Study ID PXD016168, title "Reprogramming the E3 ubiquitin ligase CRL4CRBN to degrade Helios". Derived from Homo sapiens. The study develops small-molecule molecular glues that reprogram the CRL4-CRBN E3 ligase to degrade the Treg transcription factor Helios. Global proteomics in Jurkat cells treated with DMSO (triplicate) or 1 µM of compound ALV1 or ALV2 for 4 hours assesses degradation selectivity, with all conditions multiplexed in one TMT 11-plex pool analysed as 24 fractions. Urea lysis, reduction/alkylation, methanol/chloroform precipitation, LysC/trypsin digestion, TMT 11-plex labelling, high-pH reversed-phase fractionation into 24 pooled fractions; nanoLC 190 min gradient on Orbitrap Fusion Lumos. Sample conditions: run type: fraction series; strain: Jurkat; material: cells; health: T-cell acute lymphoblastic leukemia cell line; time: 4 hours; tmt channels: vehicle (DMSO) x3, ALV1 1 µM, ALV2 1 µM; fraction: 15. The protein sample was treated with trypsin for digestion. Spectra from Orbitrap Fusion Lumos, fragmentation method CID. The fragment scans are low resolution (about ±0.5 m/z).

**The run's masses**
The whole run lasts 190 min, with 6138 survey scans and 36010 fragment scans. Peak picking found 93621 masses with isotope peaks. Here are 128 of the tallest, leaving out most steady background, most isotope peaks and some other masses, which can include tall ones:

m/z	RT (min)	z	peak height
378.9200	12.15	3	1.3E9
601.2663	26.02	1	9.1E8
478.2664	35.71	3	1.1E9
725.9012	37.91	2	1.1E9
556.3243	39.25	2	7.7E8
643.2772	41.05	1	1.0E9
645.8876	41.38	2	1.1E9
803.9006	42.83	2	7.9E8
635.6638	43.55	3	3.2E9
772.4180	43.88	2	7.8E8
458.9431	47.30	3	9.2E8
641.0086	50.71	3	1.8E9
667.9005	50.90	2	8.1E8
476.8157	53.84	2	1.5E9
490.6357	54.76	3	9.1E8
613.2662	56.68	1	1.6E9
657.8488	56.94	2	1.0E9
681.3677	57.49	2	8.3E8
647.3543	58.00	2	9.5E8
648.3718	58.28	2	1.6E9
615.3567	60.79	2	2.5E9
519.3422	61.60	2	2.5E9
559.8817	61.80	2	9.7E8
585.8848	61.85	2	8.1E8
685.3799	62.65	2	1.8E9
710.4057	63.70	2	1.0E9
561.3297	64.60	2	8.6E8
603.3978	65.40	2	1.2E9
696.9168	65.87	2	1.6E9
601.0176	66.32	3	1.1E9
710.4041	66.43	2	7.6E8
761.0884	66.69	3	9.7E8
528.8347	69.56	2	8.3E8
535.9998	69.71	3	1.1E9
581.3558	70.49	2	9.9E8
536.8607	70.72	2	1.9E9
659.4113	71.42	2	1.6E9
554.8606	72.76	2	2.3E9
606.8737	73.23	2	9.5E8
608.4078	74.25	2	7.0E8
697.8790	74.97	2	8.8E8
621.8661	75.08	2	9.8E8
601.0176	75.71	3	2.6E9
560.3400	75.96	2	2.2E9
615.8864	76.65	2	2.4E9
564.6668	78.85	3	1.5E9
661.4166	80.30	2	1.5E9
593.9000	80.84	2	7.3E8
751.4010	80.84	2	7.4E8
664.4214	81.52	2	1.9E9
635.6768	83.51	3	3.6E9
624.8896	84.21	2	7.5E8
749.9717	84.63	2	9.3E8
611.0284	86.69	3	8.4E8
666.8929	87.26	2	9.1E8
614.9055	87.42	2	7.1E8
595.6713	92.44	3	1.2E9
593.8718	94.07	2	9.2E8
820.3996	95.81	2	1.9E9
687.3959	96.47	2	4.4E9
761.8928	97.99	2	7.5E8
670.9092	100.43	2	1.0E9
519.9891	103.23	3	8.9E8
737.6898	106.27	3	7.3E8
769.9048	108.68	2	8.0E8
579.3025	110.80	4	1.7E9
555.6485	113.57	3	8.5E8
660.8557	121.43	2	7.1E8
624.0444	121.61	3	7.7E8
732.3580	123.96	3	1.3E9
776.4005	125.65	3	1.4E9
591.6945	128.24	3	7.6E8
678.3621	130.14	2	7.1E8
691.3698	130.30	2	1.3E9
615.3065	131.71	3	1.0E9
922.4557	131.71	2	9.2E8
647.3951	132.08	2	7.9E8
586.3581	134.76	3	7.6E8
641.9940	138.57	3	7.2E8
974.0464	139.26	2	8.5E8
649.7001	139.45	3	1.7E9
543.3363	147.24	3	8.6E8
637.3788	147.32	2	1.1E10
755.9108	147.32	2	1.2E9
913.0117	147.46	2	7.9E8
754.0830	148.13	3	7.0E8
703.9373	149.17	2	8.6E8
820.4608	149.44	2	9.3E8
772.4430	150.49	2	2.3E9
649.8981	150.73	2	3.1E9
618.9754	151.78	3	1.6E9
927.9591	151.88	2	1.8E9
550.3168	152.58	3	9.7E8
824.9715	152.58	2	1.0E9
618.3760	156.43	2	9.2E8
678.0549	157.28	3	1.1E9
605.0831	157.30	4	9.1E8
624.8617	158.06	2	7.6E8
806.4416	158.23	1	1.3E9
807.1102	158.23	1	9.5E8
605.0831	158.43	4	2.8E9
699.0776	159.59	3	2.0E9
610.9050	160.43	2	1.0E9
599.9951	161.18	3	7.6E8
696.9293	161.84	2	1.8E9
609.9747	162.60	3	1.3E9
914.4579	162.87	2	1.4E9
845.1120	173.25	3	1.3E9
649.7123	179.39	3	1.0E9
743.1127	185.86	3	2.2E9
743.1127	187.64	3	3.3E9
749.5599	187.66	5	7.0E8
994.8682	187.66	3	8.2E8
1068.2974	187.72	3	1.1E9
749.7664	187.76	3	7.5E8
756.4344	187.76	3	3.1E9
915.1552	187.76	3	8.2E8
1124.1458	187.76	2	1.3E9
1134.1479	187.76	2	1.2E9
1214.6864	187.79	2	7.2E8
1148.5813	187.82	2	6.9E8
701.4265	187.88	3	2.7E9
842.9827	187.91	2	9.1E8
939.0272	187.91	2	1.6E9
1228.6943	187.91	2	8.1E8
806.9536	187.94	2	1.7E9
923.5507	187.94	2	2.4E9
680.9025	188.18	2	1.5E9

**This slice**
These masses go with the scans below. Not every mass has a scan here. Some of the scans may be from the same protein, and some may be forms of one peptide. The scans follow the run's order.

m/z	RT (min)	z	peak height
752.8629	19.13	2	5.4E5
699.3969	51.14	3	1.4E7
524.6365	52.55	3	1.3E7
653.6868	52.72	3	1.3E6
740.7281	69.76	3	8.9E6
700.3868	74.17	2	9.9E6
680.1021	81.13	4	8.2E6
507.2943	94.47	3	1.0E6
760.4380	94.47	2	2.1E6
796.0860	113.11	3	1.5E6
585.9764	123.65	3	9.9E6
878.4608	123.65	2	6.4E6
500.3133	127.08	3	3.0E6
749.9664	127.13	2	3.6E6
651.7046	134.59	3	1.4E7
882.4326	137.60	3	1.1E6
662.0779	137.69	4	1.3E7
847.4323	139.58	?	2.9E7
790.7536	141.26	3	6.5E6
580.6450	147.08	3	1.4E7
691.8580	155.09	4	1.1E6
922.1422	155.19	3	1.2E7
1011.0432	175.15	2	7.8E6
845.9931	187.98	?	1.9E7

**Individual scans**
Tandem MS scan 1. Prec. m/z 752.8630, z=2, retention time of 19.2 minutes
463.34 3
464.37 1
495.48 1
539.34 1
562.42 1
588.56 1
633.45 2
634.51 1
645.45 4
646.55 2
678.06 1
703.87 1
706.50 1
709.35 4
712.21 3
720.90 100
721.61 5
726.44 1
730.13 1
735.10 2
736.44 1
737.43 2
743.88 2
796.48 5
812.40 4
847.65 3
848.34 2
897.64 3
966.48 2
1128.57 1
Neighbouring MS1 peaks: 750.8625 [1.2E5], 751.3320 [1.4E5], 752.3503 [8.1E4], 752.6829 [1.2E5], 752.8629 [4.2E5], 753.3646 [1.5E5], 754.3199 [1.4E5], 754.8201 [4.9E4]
Interpreted peaks: 539.34 y2 +YK[TMT6plex]; 796.48 y4 +QE; 709.35 b4
Assignment: [TMT6plex]-M[Oxidation]GC[Carbamidomethyl]DQEYK[TMT6plex] [55%]
Source protein: U5 small nuclear ribonucleoprotein 200 kDa helicase (SNRNP200, O75643), if the peptide is right

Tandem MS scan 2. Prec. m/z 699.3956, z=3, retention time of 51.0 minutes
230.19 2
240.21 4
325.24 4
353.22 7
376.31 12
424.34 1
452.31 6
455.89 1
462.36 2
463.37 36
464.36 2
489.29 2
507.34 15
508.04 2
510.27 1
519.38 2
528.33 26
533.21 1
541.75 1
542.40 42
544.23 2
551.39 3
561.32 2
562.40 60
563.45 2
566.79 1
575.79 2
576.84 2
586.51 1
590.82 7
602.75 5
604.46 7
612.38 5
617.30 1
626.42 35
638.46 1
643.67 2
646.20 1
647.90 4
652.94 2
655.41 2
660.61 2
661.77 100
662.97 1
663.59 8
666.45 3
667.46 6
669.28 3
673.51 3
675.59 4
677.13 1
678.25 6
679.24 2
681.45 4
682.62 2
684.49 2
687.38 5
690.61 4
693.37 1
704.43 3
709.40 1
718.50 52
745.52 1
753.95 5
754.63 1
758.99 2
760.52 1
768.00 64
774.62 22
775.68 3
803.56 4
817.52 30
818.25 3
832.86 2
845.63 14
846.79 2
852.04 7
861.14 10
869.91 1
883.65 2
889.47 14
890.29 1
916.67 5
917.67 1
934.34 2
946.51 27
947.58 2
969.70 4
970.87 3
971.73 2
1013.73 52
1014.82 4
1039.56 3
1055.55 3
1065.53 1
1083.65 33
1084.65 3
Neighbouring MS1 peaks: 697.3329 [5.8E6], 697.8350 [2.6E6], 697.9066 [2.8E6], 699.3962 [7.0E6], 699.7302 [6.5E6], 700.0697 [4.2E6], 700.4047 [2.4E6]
Interpreted peaks: 376.31 y1 +K[TMT6plex]; 463.37 y2 +S; 562.40 y3 +V; 774.62 y5 +LV; 845.63 y6 +A; 916.67 y7 +A; 1013.73 y8 +P; 507.34 y8++; 604.46 y10++ +GH; 673.51 b5; 889.47 b7 +SE; 946.51 b8 +G; 1083.65 b9 +H; 542.40 b9++; 590.82 b10++ +P; 626.42 b11++ +A; 661.77 b12++ +A; 718.50 b13++ +L; 768.00 b14++ +V; 817.52 b15++ +V; 861.14 b16++ +S; 464.36 y2 isotope; 563.45 y3 isotope; 775.68 y5 isotope; 846.79 y6 isotope; 890.29 b7 isotope; 917.67 y7 isotope; 947.58 b8 isotope; 1014.82 y8 isotope; 1084.65 b9 isotope
Assignment: [TMT6plex]-TTGPSSEGHPAALVVSK[TMT6plex] [99%]
Source protein: Protein FAM234B (FAM234B, A2RU67)

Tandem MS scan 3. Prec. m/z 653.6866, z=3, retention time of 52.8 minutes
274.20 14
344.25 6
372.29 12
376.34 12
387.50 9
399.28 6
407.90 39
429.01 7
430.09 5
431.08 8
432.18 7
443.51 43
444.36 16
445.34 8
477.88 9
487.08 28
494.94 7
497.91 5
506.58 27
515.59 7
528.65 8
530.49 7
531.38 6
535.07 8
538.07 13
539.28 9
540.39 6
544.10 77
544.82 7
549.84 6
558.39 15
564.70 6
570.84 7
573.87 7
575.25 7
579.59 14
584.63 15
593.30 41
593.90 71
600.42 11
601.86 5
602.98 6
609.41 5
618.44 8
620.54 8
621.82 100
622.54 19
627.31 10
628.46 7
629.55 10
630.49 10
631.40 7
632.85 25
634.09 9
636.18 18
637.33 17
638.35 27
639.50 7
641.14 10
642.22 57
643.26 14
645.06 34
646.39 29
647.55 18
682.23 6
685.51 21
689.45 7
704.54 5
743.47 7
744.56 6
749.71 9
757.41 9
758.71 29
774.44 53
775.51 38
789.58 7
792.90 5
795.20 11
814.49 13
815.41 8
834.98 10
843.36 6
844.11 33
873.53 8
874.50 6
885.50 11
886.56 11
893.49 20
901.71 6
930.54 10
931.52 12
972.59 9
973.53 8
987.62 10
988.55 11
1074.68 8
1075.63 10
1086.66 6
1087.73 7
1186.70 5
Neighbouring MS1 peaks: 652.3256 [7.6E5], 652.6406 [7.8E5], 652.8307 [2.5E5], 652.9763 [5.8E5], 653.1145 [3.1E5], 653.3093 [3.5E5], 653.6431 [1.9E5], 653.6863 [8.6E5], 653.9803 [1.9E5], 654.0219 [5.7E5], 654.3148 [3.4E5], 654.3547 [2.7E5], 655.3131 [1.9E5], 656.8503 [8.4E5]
Interpreted peaks: 274.20 y2 +VR; 645.06 y6; 774.44 y7 +Q[Deamidated]; 873.53 y8 +V; 930.54 y9 +G; 987.62 y10 +G; 1074.68 y11 +S; 538.07 y11++; 530.49 b3 +[TMT6plex]-SVN; 629.55 b4 +V; 743.47 b5 +N; 814.49 b6 +A; 407.90 b6++; 885.50 b7 +A; 443.51 b7++; 972.59 b8 +S; 1086.66 b10 +GG; 544.10 b10++; 593.30 b11++ +V; 758.71 b14++ +Q[Deamidated]NS; 627.31 y6-H2O; 757.41 y7-NH3; 815.41 b6 isotope
Assignment: [TMT6plex]-SVNVNAASGGVQ[Deamidated]NSGIVR [55%]; alternatively [TMT6plex]-SVNVNAASGGVQN[Deamidated]SGIVR [40%]
Positional isomers that this scan does not fully resolve.
Source protein: Protein NEDD1 (NEDD1, Q8NHV4)

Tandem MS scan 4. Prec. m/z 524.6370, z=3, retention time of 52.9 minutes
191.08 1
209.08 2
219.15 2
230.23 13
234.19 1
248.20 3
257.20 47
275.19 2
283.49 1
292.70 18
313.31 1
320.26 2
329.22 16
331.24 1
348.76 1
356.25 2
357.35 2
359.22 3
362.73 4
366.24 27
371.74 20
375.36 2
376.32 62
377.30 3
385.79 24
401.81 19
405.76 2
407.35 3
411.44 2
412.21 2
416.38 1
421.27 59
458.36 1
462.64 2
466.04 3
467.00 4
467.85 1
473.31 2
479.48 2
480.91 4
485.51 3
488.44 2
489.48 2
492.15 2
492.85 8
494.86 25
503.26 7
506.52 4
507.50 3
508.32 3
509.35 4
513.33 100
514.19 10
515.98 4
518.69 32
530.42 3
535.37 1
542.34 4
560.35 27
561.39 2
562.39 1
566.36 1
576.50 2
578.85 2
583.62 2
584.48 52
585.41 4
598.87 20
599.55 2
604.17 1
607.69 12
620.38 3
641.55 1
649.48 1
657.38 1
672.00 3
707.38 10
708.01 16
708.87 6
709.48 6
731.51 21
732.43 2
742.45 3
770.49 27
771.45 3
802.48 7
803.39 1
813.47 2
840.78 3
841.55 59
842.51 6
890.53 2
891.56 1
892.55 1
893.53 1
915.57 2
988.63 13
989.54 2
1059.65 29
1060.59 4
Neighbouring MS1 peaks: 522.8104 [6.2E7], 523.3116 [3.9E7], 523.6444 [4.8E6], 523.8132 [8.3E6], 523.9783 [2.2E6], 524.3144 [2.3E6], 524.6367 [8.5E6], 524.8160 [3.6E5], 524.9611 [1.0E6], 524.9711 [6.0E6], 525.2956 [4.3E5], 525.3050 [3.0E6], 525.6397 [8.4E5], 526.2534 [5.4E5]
Interpreted peaks: 376.32 y1 +K[TMT6plex]; 513.33 y2 +H; 257.20 y2++; 584.48 y3 +A; 292.70 y3++; 731.51 y4 +F; 366.24 y4++; 802.48 y5 +A; 401.81 y5++; 607.69 y10++; 503.26 b3 +[TMT6plex]-EGS; 560.35 b4 +G; 329.22 b5++ +P; 770.49 b6 +I; 385.79 b6++; 841.55 b7 +A; 421.27 b7++; 988.63 b8 +F; 494.86 b8++; 1059.65 b9 +A; 530.42 b9++; 542.34 b4-H2O; 518.69 p-H2O+++; 377.30 y1 isotope; 514.19 y2 isotope; 561.39 b4 isotope; 585.41 y3 isotope; 732.43 y4 isotope; 771.45 b6 isotope; 803.39 y5 isotope; 842.51 b7 isotope; 989.54 b8 isotope; 1060.59 b9 isotope
Assignment: [TMT6plex]-EGSGPIAFAHK[TMT6plex] [99%]
Source protein: Dual specificity protein phosphatase 12 (DUSP12, Q9UNI6)

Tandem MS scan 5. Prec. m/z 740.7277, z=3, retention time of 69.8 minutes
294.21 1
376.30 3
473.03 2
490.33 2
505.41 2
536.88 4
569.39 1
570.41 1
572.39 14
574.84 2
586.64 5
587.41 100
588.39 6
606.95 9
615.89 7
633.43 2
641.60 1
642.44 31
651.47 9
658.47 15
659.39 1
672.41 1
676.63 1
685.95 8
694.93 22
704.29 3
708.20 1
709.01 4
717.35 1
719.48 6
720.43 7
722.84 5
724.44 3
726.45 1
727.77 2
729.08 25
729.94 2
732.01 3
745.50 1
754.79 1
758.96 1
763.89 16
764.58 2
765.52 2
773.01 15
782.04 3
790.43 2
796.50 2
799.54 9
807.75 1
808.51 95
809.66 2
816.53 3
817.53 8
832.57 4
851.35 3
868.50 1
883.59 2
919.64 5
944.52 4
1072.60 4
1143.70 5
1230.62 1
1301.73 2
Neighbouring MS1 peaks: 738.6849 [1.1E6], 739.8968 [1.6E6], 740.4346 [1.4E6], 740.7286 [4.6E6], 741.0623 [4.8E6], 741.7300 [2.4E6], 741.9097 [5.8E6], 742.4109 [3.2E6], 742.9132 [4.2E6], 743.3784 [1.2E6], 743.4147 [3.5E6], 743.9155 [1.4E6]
Interpreted peaks: 376.30 y1 +K[TMT6plex]; 587.41 y3 +PN; 658.47 y4 +A; 832.57 y6 +SS; 919.64 y7 +S; 574.84 y10++ +ASA; 944.52 b6; 1072.60 b7 +Q; 1143.70 b8 +A; 572.39 b8++; 615.89 b9++ +S; 1301.73 b10 +A; 651.47 b10++; 694.93 b11++ +S; 782.04 b13++ +SS; 817.53 b14++ +A; 799.54 b5-NH3; 606.95 b9-H2O++; 642.44 b10-H2O++; 685.95 b11-H2O++; 773.01 b13-H2O++; 808.51 b14-H2O++; 588.39 y3 isotope; 659.39 y4 isotope
Assignment: [TMT6plex]-IMDQVQQASASSSAPNK[TMT6plex] [99%]
Source protein: Adenomatous polyposis coli protein (APC, P25054)

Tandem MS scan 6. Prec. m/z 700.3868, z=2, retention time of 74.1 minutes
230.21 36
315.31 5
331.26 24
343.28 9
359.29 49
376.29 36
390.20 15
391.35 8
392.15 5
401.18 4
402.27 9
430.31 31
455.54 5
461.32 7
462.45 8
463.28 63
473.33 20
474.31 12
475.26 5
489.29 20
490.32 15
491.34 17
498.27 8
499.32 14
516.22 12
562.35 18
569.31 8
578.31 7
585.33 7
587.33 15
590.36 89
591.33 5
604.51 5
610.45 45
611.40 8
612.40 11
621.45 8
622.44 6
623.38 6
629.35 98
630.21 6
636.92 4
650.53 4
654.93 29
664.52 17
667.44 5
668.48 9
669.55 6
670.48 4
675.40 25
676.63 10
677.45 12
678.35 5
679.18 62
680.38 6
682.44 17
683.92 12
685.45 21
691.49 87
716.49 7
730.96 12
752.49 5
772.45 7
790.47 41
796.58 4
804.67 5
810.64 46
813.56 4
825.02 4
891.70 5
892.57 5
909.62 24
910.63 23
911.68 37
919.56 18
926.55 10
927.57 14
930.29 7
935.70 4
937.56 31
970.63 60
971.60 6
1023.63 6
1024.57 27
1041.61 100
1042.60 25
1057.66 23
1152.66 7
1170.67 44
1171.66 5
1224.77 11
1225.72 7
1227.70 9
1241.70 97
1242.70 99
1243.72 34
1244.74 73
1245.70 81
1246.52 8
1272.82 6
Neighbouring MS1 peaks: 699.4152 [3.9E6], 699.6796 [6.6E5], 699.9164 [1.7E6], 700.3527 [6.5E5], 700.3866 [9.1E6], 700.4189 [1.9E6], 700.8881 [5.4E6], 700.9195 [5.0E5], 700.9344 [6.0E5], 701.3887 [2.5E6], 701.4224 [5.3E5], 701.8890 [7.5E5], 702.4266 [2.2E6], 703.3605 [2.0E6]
Interpreted peaks: 376.29 y1 +K[TMT6plex]; 463.28 y2 +S; 610.45 y3 +F; 810.64 y5 +LS; 970.63 y6 +C[Carbamidomethyl]; 1041.61 y7 +A; 359.29 b1 +[TMT6plex]-E; 430.31 b2 +A; 590.36 b3 +C[Carbamidomethyl]; 790.47 b5 +LS; 937.56 b6 +F; 1024.57 b7 +S; 1023.63 y7-H2O; 685.45 b4-H2O; 772.45 b5-H2O; 919.56 b6-H2O; 331.26 a1; 402.27 a2; 562.35 a3; 675.40 a4; 691.49 p-H2O++; 591.33 b3 isotope; 611.40 y3 isotope; 971.60 y6 isotope; 1042.60 y7 isotope
Assignment: [TMT6plex]-EAC[Carbamidomethyl]LSFSK[TMT6plex] [99%]
Source protein: Divergent protein kinase domain 2A (DIPK2A, Q8NDZ4)

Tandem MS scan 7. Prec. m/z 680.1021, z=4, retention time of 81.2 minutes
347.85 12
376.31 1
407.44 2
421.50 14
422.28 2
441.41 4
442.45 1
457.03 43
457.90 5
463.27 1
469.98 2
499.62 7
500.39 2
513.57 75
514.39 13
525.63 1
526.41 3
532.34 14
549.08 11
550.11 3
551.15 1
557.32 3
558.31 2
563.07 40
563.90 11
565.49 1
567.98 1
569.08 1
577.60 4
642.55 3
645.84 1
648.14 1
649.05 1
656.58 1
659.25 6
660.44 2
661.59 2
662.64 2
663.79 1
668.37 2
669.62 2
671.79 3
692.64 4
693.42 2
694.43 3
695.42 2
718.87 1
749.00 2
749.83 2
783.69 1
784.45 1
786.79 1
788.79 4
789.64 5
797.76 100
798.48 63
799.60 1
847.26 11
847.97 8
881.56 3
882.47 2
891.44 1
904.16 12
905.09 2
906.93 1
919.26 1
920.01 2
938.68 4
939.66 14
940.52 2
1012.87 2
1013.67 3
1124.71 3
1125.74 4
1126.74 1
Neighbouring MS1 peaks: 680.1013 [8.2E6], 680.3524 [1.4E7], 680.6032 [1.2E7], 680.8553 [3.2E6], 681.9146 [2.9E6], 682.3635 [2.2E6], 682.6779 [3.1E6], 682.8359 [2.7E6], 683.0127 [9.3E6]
Interpreted peaks: 441.41 y9++; 749.00 y15++; 797.76 y16++ +P; 847.26 y17++ +V; 557.32 b3 +[TMT6plex]-TPE; 694.43 b4 +H; 347.85 b4++; 421.50 b5++ +F; 457.03 b6++ +A; 513.57 b7++ +L; 1124.71 b8 +V; 563.07 b8++; 532.34 y6-H2O or y16+++
Assignment: [TMT6plex]-TPEHFALVPLTESQGPPHSGSGSR [99%]
Source protein: AF4/FMR2 family member 1 (AFF1, P51825)

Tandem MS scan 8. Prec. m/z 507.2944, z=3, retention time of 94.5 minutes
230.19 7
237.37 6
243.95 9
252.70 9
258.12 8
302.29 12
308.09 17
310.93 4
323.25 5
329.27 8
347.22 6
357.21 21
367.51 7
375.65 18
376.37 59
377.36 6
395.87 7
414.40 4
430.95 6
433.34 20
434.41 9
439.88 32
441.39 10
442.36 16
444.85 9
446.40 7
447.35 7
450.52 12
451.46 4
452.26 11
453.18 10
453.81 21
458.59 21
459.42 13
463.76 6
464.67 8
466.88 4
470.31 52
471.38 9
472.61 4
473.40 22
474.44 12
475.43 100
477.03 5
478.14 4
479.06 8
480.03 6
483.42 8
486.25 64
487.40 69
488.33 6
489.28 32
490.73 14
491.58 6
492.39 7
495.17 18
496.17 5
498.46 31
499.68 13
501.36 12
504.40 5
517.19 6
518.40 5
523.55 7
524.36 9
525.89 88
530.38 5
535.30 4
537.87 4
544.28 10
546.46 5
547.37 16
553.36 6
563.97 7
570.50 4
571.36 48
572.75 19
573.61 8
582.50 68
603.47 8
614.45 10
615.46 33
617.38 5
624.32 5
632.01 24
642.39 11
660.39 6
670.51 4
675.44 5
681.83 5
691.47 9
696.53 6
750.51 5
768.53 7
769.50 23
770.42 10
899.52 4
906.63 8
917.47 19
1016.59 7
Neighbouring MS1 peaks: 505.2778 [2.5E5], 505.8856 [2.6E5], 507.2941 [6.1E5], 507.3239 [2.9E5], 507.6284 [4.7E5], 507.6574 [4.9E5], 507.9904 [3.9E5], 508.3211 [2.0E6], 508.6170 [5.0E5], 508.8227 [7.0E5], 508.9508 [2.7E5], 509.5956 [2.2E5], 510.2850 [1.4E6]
Interpreted peaks: 376.37 y1 +K[TMT6plex]; 504.40 y2 +Q; 252.70 y2++; 603.47 y3 +V; 302.29 y3++; 750.51 y4 +F; 439.88 y5++ +Q; 475.43 y6++ +A; 525.89 y7++ +T; 582.50 y8++ +L; 632.01 y9++ +V; 696.53 y10++ +E; 258.12 b3 +GAE; 357.21 b4 +V; 470.31 b5 +L; 571.36 b6 +T; 642.39 b7 +A; 917.47 b9 +QF; 1016.59 b10 +V; 572.75 b11++ +Q; 452.26 b5-H2O; 553.36 b6-H2O; 899.52 b9-H2O; 450.52 b9-H2O++; 230.19 a3; 329.27 a4; 501.36 p-H2O+++; 377.36 y1 isotope; 471.38 b5 isotope
Assignment: GAEVLTAQFVQK[TMT6plex] [99%]
Source protein: Protein TASOR 2 (TASOR2, Q5VWN6)

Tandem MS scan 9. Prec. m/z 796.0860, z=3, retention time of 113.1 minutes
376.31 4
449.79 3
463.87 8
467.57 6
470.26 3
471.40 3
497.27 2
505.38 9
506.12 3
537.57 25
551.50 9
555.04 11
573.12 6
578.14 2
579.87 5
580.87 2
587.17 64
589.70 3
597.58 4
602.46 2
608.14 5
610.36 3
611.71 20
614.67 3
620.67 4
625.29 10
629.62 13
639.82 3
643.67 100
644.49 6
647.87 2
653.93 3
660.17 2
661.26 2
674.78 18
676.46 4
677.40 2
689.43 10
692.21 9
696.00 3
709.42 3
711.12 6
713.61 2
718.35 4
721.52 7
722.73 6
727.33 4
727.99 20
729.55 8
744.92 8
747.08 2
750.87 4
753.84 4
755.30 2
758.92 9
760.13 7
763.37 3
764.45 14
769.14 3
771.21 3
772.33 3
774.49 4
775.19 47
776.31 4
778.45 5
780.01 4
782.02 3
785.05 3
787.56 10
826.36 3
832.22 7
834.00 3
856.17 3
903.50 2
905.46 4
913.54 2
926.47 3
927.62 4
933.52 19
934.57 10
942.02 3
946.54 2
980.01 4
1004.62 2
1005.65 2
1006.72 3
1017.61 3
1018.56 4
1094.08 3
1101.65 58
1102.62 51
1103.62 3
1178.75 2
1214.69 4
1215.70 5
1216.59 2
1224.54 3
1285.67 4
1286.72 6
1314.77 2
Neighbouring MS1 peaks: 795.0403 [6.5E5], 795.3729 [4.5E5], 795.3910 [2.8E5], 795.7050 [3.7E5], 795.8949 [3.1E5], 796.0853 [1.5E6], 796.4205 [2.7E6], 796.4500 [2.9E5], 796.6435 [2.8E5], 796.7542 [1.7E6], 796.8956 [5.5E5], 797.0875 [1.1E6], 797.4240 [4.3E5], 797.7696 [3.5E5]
Interpreted peaks: 376.31 y1 +K[TMT6plex]; 505.38 y2 +E; 721.52 y4 +TD; 933.52 y6 +PD; 1004.62 y7 +A; 1101.65 y8 +P; 551.50 y8++; 1214.69 y9 +L; 676.46 b4; 926.47 b6 +LH; 537.57 b7++ +M[Oxidation]; 587.17 b8++ +V; 1285.67 b9 +L; 643.67 b9++; 692.21 b10++ +P; 677.40 b4 isotope; 934.57 y6 isotope; 1102.62 y8 isotope
Assignment: [TMT6plex]-GLM[Oxidation]ELHM[Oxidation]VLPAPDTDEK[TMT6plex] [99%]
Source protein: Stalled ribosome sensor GCN1 (GCN1, Q92616)

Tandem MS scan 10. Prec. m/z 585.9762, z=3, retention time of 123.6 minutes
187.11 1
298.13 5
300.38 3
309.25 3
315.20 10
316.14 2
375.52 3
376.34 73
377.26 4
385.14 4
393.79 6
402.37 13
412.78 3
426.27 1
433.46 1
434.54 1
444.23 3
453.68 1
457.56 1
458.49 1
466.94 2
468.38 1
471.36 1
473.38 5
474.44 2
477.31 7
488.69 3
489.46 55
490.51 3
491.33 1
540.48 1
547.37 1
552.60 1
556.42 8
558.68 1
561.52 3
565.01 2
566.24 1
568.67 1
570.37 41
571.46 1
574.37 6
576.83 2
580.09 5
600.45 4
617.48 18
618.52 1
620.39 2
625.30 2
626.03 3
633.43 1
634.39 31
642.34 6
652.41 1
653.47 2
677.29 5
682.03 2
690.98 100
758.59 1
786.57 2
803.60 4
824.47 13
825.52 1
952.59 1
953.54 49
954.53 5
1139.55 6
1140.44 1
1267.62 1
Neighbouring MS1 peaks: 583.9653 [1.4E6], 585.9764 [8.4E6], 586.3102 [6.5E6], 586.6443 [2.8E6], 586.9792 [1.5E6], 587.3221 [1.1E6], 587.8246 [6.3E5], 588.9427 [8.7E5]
Interpreted peaks: 376.34 y1 +K[TMT6plex]; 489.46 y2 +L; 617.48 y3 +Q; 309.25 y3++; 803.60 y4 +W; 402.37 y4++; 466.94 y5++ +E; 377.26 b1 +[TMT6plex]-M[Oxidation]; 620.39 b3 +NE; 677.29 b4 +G; 824.47 b5 +F; 412.78 b5++; 953.54 b6 +E; 477.31 b6++; 1139.55 b7 +W; 570.37 b7++; 1267.62 b8 +Q; 634.39 b8++; 600.45 y3-NH3; 473.38 b2-H2O; 561.52 b7-H2O++; 625.30 b8-H2O++; 580.09 p-H2O+++; 474.44 b2-H2O isotope; 490.51 y2 isotope; 618.52 y3 isotope; 825.52 b5 isotope; 954.53 b6 isotope; 1140.44 b7 isotope
Assignment: [TMT6plex]-M[Oxidation]NEGFEWQLK[TMT6plex] [99%]
Source protein: Dual specificity protein phosphatase 12 (DUSP12, Q9UNI6)

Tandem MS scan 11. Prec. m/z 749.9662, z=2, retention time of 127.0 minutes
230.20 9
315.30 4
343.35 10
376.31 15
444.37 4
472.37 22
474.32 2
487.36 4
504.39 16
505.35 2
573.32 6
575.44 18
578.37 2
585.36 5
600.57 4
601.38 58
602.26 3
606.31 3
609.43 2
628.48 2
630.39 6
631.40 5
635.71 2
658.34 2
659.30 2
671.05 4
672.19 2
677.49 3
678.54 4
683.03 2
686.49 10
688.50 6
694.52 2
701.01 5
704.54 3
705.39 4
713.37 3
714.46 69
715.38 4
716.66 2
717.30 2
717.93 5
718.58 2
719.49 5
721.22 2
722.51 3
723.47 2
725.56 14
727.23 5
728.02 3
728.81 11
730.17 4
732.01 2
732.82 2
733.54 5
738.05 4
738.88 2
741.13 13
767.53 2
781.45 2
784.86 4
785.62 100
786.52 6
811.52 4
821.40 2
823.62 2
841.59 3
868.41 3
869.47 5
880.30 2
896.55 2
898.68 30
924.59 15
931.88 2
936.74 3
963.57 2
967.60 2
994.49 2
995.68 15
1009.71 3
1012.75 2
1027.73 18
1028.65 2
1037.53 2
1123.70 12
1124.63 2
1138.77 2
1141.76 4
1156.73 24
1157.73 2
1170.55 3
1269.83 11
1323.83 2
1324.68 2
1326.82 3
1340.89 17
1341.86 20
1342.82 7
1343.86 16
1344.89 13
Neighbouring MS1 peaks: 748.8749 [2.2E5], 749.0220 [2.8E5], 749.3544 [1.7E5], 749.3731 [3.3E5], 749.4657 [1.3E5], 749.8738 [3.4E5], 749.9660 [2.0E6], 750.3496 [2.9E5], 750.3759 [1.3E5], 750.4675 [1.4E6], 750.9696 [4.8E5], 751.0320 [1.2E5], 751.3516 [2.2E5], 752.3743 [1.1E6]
Interpreted peaks: 376.31 y1 +K[TMT6plex]; 504.39 y2 +Q; 575.44 y3 +A; 688.50 y4 +L; 785.62 y5 +P; 898.68 y6 +L; 1027.73 y7 +E; 1156.73 y8 +E; 343.35 b1 +[TMT6plex]-L; 472.37 b2 +E; 601.38 b3 +E; 714.46 b4 +L; 811.52 b5 +P; 924.59 b6 +L; 995.68 b7 +A; 1123.70 b8 +Q; 487.36 y2-NH3; 1009.71 y7-H2O; 1138.77 y8-H2O; 315.30 a1; 444.37 a2; 573.32 a3; 686.49 a4; 741.13 p-H2O++; 505.35 y2 isotope; 602.26 b3 isotope; 715.38 b4 isotope; 786.52 y5 isotope; 1028.65 y7 isotope; 1124.63 b8 isotope; 1157.73 y8 isotope
Assignment: [TMT6plex]-LEELPLAQK[TMT6plex] [99%]
Source protein: Cytoplasmic dynein 2 intermediate chain 1 (DYNC2I1, Q8WVS4)

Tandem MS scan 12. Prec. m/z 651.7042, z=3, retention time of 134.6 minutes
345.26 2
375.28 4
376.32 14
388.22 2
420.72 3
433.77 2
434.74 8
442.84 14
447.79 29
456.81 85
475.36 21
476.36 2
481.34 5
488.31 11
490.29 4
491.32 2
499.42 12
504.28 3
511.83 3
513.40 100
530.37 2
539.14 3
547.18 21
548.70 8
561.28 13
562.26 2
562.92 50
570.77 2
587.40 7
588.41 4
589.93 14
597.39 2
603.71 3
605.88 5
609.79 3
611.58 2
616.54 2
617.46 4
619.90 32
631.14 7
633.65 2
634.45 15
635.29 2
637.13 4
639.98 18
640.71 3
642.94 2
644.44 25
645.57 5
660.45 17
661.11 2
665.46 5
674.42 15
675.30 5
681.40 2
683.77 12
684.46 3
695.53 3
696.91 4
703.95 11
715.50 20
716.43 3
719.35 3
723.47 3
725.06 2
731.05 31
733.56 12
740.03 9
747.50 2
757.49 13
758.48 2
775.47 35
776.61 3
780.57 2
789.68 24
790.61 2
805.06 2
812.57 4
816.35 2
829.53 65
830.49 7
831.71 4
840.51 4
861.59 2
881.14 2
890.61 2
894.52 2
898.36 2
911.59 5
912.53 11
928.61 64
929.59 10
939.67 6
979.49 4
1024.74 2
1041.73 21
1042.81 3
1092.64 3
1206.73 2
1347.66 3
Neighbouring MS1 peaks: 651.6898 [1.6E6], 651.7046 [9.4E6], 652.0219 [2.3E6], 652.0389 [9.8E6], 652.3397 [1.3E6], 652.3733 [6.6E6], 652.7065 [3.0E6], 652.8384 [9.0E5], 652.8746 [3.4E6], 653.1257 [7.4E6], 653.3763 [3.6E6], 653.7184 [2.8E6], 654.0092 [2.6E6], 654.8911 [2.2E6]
Interpreted peaks: 375.28 y3 +TVR; 488.31 y4 +L; 587.40 y5 +V; 644.44 y6 +G; 715.50 y7 +A; 829.53 y8 +N; 928.61 y9 +V; 1041.73 y10 +L; 589.93 y11++ +H; 696.91 y13++ +IT; 345.26 b1 +[TMT6plex]-D; 561.28 b3 +SE; 674.42 b4 +I; 775.47 b5 +T; 912.53 b6 +H; 456.81 b6++; 513.40 b7++ +L; 562.92 b8++ +V; 619.90 b9++ +N; 683.77 b11++ +AG; 733.56 b12++ +V; 840.51 b14++ +LT; 911.59 y9-NH3; 757.49 b5-H2O; 747.50 a5; 562.26 b3 isotope; 645.57 y6 isotope; 675.30 b4 isotope; 716.43 y7 isotope; 758.48 b5-H2O isotope; 776.61 b5 isotope; 830.49 y8 isotope; 929.59 y9 isotope; 1042.81 y10 isotope
Assignment: [TMT6plex]-DSEITHLVNAGVLTVR [99%]
Source protein: Winged helix repair factor 1 (WHR1, P49842)

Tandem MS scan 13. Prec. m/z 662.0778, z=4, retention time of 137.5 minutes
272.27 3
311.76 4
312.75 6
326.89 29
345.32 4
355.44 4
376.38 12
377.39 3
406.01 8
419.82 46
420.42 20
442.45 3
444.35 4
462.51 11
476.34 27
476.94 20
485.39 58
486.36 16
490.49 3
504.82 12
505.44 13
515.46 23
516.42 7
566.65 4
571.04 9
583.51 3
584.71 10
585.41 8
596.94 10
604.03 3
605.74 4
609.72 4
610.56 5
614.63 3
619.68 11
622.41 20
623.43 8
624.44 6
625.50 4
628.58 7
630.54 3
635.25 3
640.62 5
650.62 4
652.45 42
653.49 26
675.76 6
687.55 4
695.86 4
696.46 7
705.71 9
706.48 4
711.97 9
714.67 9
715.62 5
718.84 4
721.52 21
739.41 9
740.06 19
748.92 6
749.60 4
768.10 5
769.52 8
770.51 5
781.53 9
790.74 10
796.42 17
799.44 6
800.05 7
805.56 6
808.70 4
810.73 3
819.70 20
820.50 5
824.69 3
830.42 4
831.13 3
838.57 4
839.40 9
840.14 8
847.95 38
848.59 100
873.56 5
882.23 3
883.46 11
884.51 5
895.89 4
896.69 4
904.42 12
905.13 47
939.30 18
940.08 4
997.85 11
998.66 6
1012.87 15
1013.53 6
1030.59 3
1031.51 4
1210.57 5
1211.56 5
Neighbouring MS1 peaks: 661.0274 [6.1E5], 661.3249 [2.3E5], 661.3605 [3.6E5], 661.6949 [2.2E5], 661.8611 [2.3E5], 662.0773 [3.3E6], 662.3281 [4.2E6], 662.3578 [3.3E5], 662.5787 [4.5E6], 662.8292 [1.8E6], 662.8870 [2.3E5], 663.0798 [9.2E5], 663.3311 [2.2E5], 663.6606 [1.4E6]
Interpreted peaks: 485.39 y4; 622.41 y5 +H; 769.52 y6 +F; 883.46 y7 +N; 1030.59 y8 +F; 739.41 y13++; 819.70 y14++ +C[Carbamidomethyl]; 847.95 y15++ +G; 904.42 y16++ +L; 997.85 y17++ +W; 345.32 b1 +[TMT6plex]-D; 444.35 b2 +V; 515.46 b3 +A; 652.45 b4 +H; 326.89 b4++; 838.57 b5 +W; 419.82 b5++; 476.34 b6++ +L; 504.82 b7++ +G; 714.67 b11++; 939.30 b15++; 1012.87 b16++ +F; 486.36 y4 isotope; 516.42 b3 isotope; 623.43 y5 isotope; 884.51 y7 isotope
Assignment: [TMT6plex]-DVAHWLGC[Carbamidomethyl]SATSTFNFHPNVR [99%]
Source protein: U5 small nuclear ribonucleoprotein 200 kDa helicase (SNRNP200, O75643)

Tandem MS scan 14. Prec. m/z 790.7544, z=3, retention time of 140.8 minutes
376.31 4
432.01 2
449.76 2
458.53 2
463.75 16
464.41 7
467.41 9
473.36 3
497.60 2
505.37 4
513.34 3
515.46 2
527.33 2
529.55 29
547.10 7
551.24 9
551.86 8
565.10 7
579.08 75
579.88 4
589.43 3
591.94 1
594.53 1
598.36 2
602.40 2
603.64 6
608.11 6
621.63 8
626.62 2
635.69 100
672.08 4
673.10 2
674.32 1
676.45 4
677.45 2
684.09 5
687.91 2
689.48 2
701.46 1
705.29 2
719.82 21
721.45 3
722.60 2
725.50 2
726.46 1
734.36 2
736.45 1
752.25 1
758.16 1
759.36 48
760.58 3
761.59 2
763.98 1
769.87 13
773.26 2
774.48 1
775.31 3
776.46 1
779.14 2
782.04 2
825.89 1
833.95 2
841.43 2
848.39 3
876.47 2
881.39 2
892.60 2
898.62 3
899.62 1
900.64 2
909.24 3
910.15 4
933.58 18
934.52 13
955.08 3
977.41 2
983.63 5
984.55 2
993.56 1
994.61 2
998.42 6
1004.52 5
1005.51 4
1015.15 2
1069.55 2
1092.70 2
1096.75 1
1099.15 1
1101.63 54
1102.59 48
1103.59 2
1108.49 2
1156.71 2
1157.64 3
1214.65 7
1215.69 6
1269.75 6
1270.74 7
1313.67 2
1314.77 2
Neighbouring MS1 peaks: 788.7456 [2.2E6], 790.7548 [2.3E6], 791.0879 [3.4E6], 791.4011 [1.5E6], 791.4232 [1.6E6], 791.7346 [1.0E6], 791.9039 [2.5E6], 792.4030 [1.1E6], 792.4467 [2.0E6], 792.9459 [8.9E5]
Compared with scan 9, this peptide measures about 15.99 Da lighter. Shared peaks include scan 9's y1, y2, y4, y6, y7, y8, y8++ and y9. Shifted by that mass, divided by the ion's charge: scan 9's b7++ to 529.55, b8++ to 579.08, b9 to 1269.75, b9++ to 635.69, b10++ to 684.09.
Interpreted peaks: 376.31 y1 +K[TMT6plex]; 505.37 y2 +E; 721.45 y4 +TD; 933.58 y6 +PD; 467.41 y6++; 1004.52 y7 +A; 1101.63 y8 +P; 551.24 y8++; 1214.65 y9 +L; 1313.67 y10 +V; 676.45 b4; 463.75 b6++ +LH; 529.55 b7++ +M; 1156.71 b8 +V; 579.08 b8++; 1269.75 b9 +L; 635.69 b9++; 684.09 b10++ +P; 719.82 b11++ +A; 677.45 b4 isotope; 934.52 y6 isotope; 1215.69 y9 isotope; 1314.77 y10 isotope
Assignment: [TMT6plex]-GLM[Oxidation]ELHMVLPAPDTDEK[TMT6plex] [95%]
Source protein: Stalled ribosome sensor GCN1 (GCN1, Q92616)

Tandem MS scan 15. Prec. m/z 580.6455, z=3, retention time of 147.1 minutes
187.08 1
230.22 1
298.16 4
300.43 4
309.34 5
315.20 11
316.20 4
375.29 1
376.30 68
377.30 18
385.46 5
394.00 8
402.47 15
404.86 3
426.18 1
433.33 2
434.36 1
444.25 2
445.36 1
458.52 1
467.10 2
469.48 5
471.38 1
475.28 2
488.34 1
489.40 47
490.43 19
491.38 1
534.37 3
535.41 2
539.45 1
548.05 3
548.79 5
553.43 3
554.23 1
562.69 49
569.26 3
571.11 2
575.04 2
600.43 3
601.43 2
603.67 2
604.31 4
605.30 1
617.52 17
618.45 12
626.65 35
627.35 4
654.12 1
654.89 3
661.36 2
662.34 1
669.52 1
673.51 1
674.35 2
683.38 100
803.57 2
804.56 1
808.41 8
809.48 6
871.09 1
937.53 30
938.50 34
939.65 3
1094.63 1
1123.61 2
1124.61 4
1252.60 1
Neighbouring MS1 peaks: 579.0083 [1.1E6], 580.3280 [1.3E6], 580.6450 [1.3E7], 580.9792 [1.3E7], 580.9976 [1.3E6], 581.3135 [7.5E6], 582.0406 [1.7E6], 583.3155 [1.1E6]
Compared with scan 10, the neutral mass is about 15.99 Da lighter. Recurring here: scan 10's y1, y2, y3, y3++, y4 and y4++. Moved by the same mass, divided by the ion's charge: scan 10's b3 to 604.31, b4 to 661.36, b5 to 808.41, b5++ to 404.86, b6 to 937.53.
Interpreted peaks: 376.30 y1 +K[TMT6plex]; 489.40 y2 +L; 617.52 y3 +Q; 309.34 y3++; 803.57 y4 +W; 402.47 y4++; 604.31 b3 +[TMT6plex]-MNE; 661.36 b4 +G; 808.41 b5 +F; 404.86 b5++; 937.53 b6 +E; 469.48 b6++; 562.69 b7++ +W; 626.65 b8++ +Q; 600.43 y3-NH3; 553.43 b7-H2O++; 377.30 y1 isotope; 490.43 y2 isotope; 605.30 b3 isotope; 804.56 y4 isotope
Assignment: [TMT6plex]-MNEGFEWQLK[TMT6plex] [99%]
Source protein: Dual specificity protein phosphatase 12 (DUSP12, Q9UNI6)

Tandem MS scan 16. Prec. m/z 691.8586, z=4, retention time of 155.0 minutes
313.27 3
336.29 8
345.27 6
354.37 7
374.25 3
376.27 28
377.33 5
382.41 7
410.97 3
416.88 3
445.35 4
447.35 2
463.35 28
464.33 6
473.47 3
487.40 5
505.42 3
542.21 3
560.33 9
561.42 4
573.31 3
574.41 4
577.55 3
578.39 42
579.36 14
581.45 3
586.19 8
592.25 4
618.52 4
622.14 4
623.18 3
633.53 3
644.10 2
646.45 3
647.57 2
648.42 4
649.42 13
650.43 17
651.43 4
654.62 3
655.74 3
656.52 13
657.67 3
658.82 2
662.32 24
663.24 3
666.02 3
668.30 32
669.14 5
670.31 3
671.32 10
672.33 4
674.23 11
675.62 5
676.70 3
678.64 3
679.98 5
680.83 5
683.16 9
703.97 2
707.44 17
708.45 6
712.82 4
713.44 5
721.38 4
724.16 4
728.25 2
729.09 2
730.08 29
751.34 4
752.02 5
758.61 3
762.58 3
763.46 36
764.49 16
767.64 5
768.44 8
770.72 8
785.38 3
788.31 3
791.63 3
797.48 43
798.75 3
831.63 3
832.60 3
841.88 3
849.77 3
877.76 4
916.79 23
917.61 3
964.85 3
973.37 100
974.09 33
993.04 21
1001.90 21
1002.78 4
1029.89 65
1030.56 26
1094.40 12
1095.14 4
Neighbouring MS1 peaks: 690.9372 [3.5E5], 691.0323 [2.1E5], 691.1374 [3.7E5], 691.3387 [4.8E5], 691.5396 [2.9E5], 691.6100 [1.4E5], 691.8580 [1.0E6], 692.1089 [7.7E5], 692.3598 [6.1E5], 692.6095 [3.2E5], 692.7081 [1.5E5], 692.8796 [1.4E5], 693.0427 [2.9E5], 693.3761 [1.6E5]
Interpreted peaks: 376.27 y1 +K[TMT6plex]; 463.35 y2 +S; 578.39 y3 +D; 707.44 y4 +E; 1001.90 y15++; 668.30 y15+++; 487.40 b2 +[TMT6plex]-EQ; 650.43 b3 +Y; 763.46 b4 +I; 916.79 b13++; 973.37 b14++ +L; 1029.89 b15++ +L; 1094.40 b16++ +E; 445.35 y2-H2O; 560.33 y3-H2O; 1030.56 y7-H2O; 377.33 y1 isotope; 464.33 y2 isotope; 579.36 y3 isotope; 651.43 b3 isotope; 708.45 y4 isotope; 764.49 b4 isotope
Assignment: [TMT6plex]-EQYIPNEEFLHSDLLEDSK[TMT6plex] [99%]
Source protein: Arylamine N-acetyltransferase 1 (NAT1, P18440)

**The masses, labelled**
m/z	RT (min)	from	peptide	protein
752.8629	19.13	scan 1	[TMT6plex]-M[Oxidation]GC[Carbamidomethyl]DQEYK[TMT6plex] (uncertain)	SNRNP200, if the peptide is right
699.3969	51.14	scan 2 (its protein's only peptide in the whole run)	[TMT6plex]-TTGPSSEGHPAALVVSK[TMT6plex]	FAM234B (rests on one peptide)
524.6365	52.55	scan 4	[TMT6plex]-EGSGPIAFAHK[TMT6plex]	DUSP12
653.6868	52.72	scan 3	[TMT6plex]-SVNVNAASGGVQ[Deamidated]NSGIVR (site uncertain)	NEDD1
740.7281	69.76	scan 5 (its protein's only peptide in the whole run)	[TMT6plex]-IMDQVQQASASSSAPNK[TMT6plex]	APC (rests on one peptide)
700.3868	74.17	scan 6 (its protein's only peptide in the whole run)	[TMT6plex]-EAC[Carbamidomethyl]LSFSK[TMT6plex]	DIPK2A (rests on one peptide)
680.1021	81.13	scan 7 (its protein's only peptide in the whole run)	[TMT6plex]-TPEHFALVPLTESQGPPHSGSGSR	AFF1 (rests on one peptide)
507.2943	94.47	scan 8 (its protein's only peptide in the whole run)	GAEVLTAQFVQK[TMT6plex]	TASOR2 (rests on one peptide)
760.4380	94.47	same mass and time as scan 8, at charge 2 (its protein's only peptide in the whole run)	GAEVLTAQFVQK[TMT6plex]	TASOR2 (rests on one peptide)
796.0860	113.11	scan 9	[TMT6plex]-GLM[Oxidation]ELHM[Oxidation]VLPAPDTDEK[TMT6plex]	GCN1
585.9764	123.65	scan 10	[TMT6plex]-M[Oxidation]NEGFEWQLK[TMT6plex]	DUSP12
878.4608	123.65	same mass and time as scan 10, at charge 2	[TMT6plex]-M[Oxidation]NEGFEWQLK[TMT6plex]	DUSP12
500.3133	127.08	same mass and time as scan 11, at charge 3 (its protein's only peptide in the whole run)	[TMT6plex]-LEELPLAQK[TMT6plex]	DYNC2I1 (rests on one peptide)
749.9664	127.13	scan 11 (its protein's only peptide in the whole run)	[TMT6plex]-LEELPLAQK[TMT6plex]	DYNC2I1 (rests on one peptide)
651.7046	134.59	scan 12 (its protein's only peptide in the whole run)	[TMT6plex]-DSEITHLVNAGVLTVR	WHR1 (rests on one peptide)
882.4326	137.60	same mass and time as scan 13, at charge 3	[TMT6plex]-DVAHWLGC[Carbamidomethyl]SATSTFNFHPNVR	SNRNP200
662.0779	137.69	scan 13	[TMT6plex]-DVAHWLGC[Carbamidomethyl]SATSTFNFHPNVR	SNRNP200
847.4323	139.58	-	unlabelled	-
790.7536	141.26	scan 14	[TMT6plex]-GLM[Oxidation]ELHMVLPAPDTDEK[TMT6plex]	GCN1
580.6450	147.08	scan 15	[TMT6plex]-MNEGFEWQLK[TMT6plex]	DUSP12
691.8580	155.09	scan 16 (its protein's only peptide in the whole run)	[TMT6plex]-EQYIPNEEFLHSDLLEDSK[TMT6plex]	NAT1 (rests on one peptide)
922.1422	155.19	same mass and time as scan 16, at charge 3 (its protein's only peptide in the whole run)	[TMT6plex]-EQYIPNEEFLHSDLLEDSK[TMT6plex]	NAT1 (rests on one peptide)
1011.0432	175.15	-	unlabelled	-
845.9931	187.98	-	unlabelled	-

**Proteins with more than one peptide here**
- Scans 4, 10 and 15: 2 peptides of Dual specificity protein phosphatase 12 (DUSP12, Q9UNI6). These scans cover residues 154-163 and 239-249 of its 340 residues.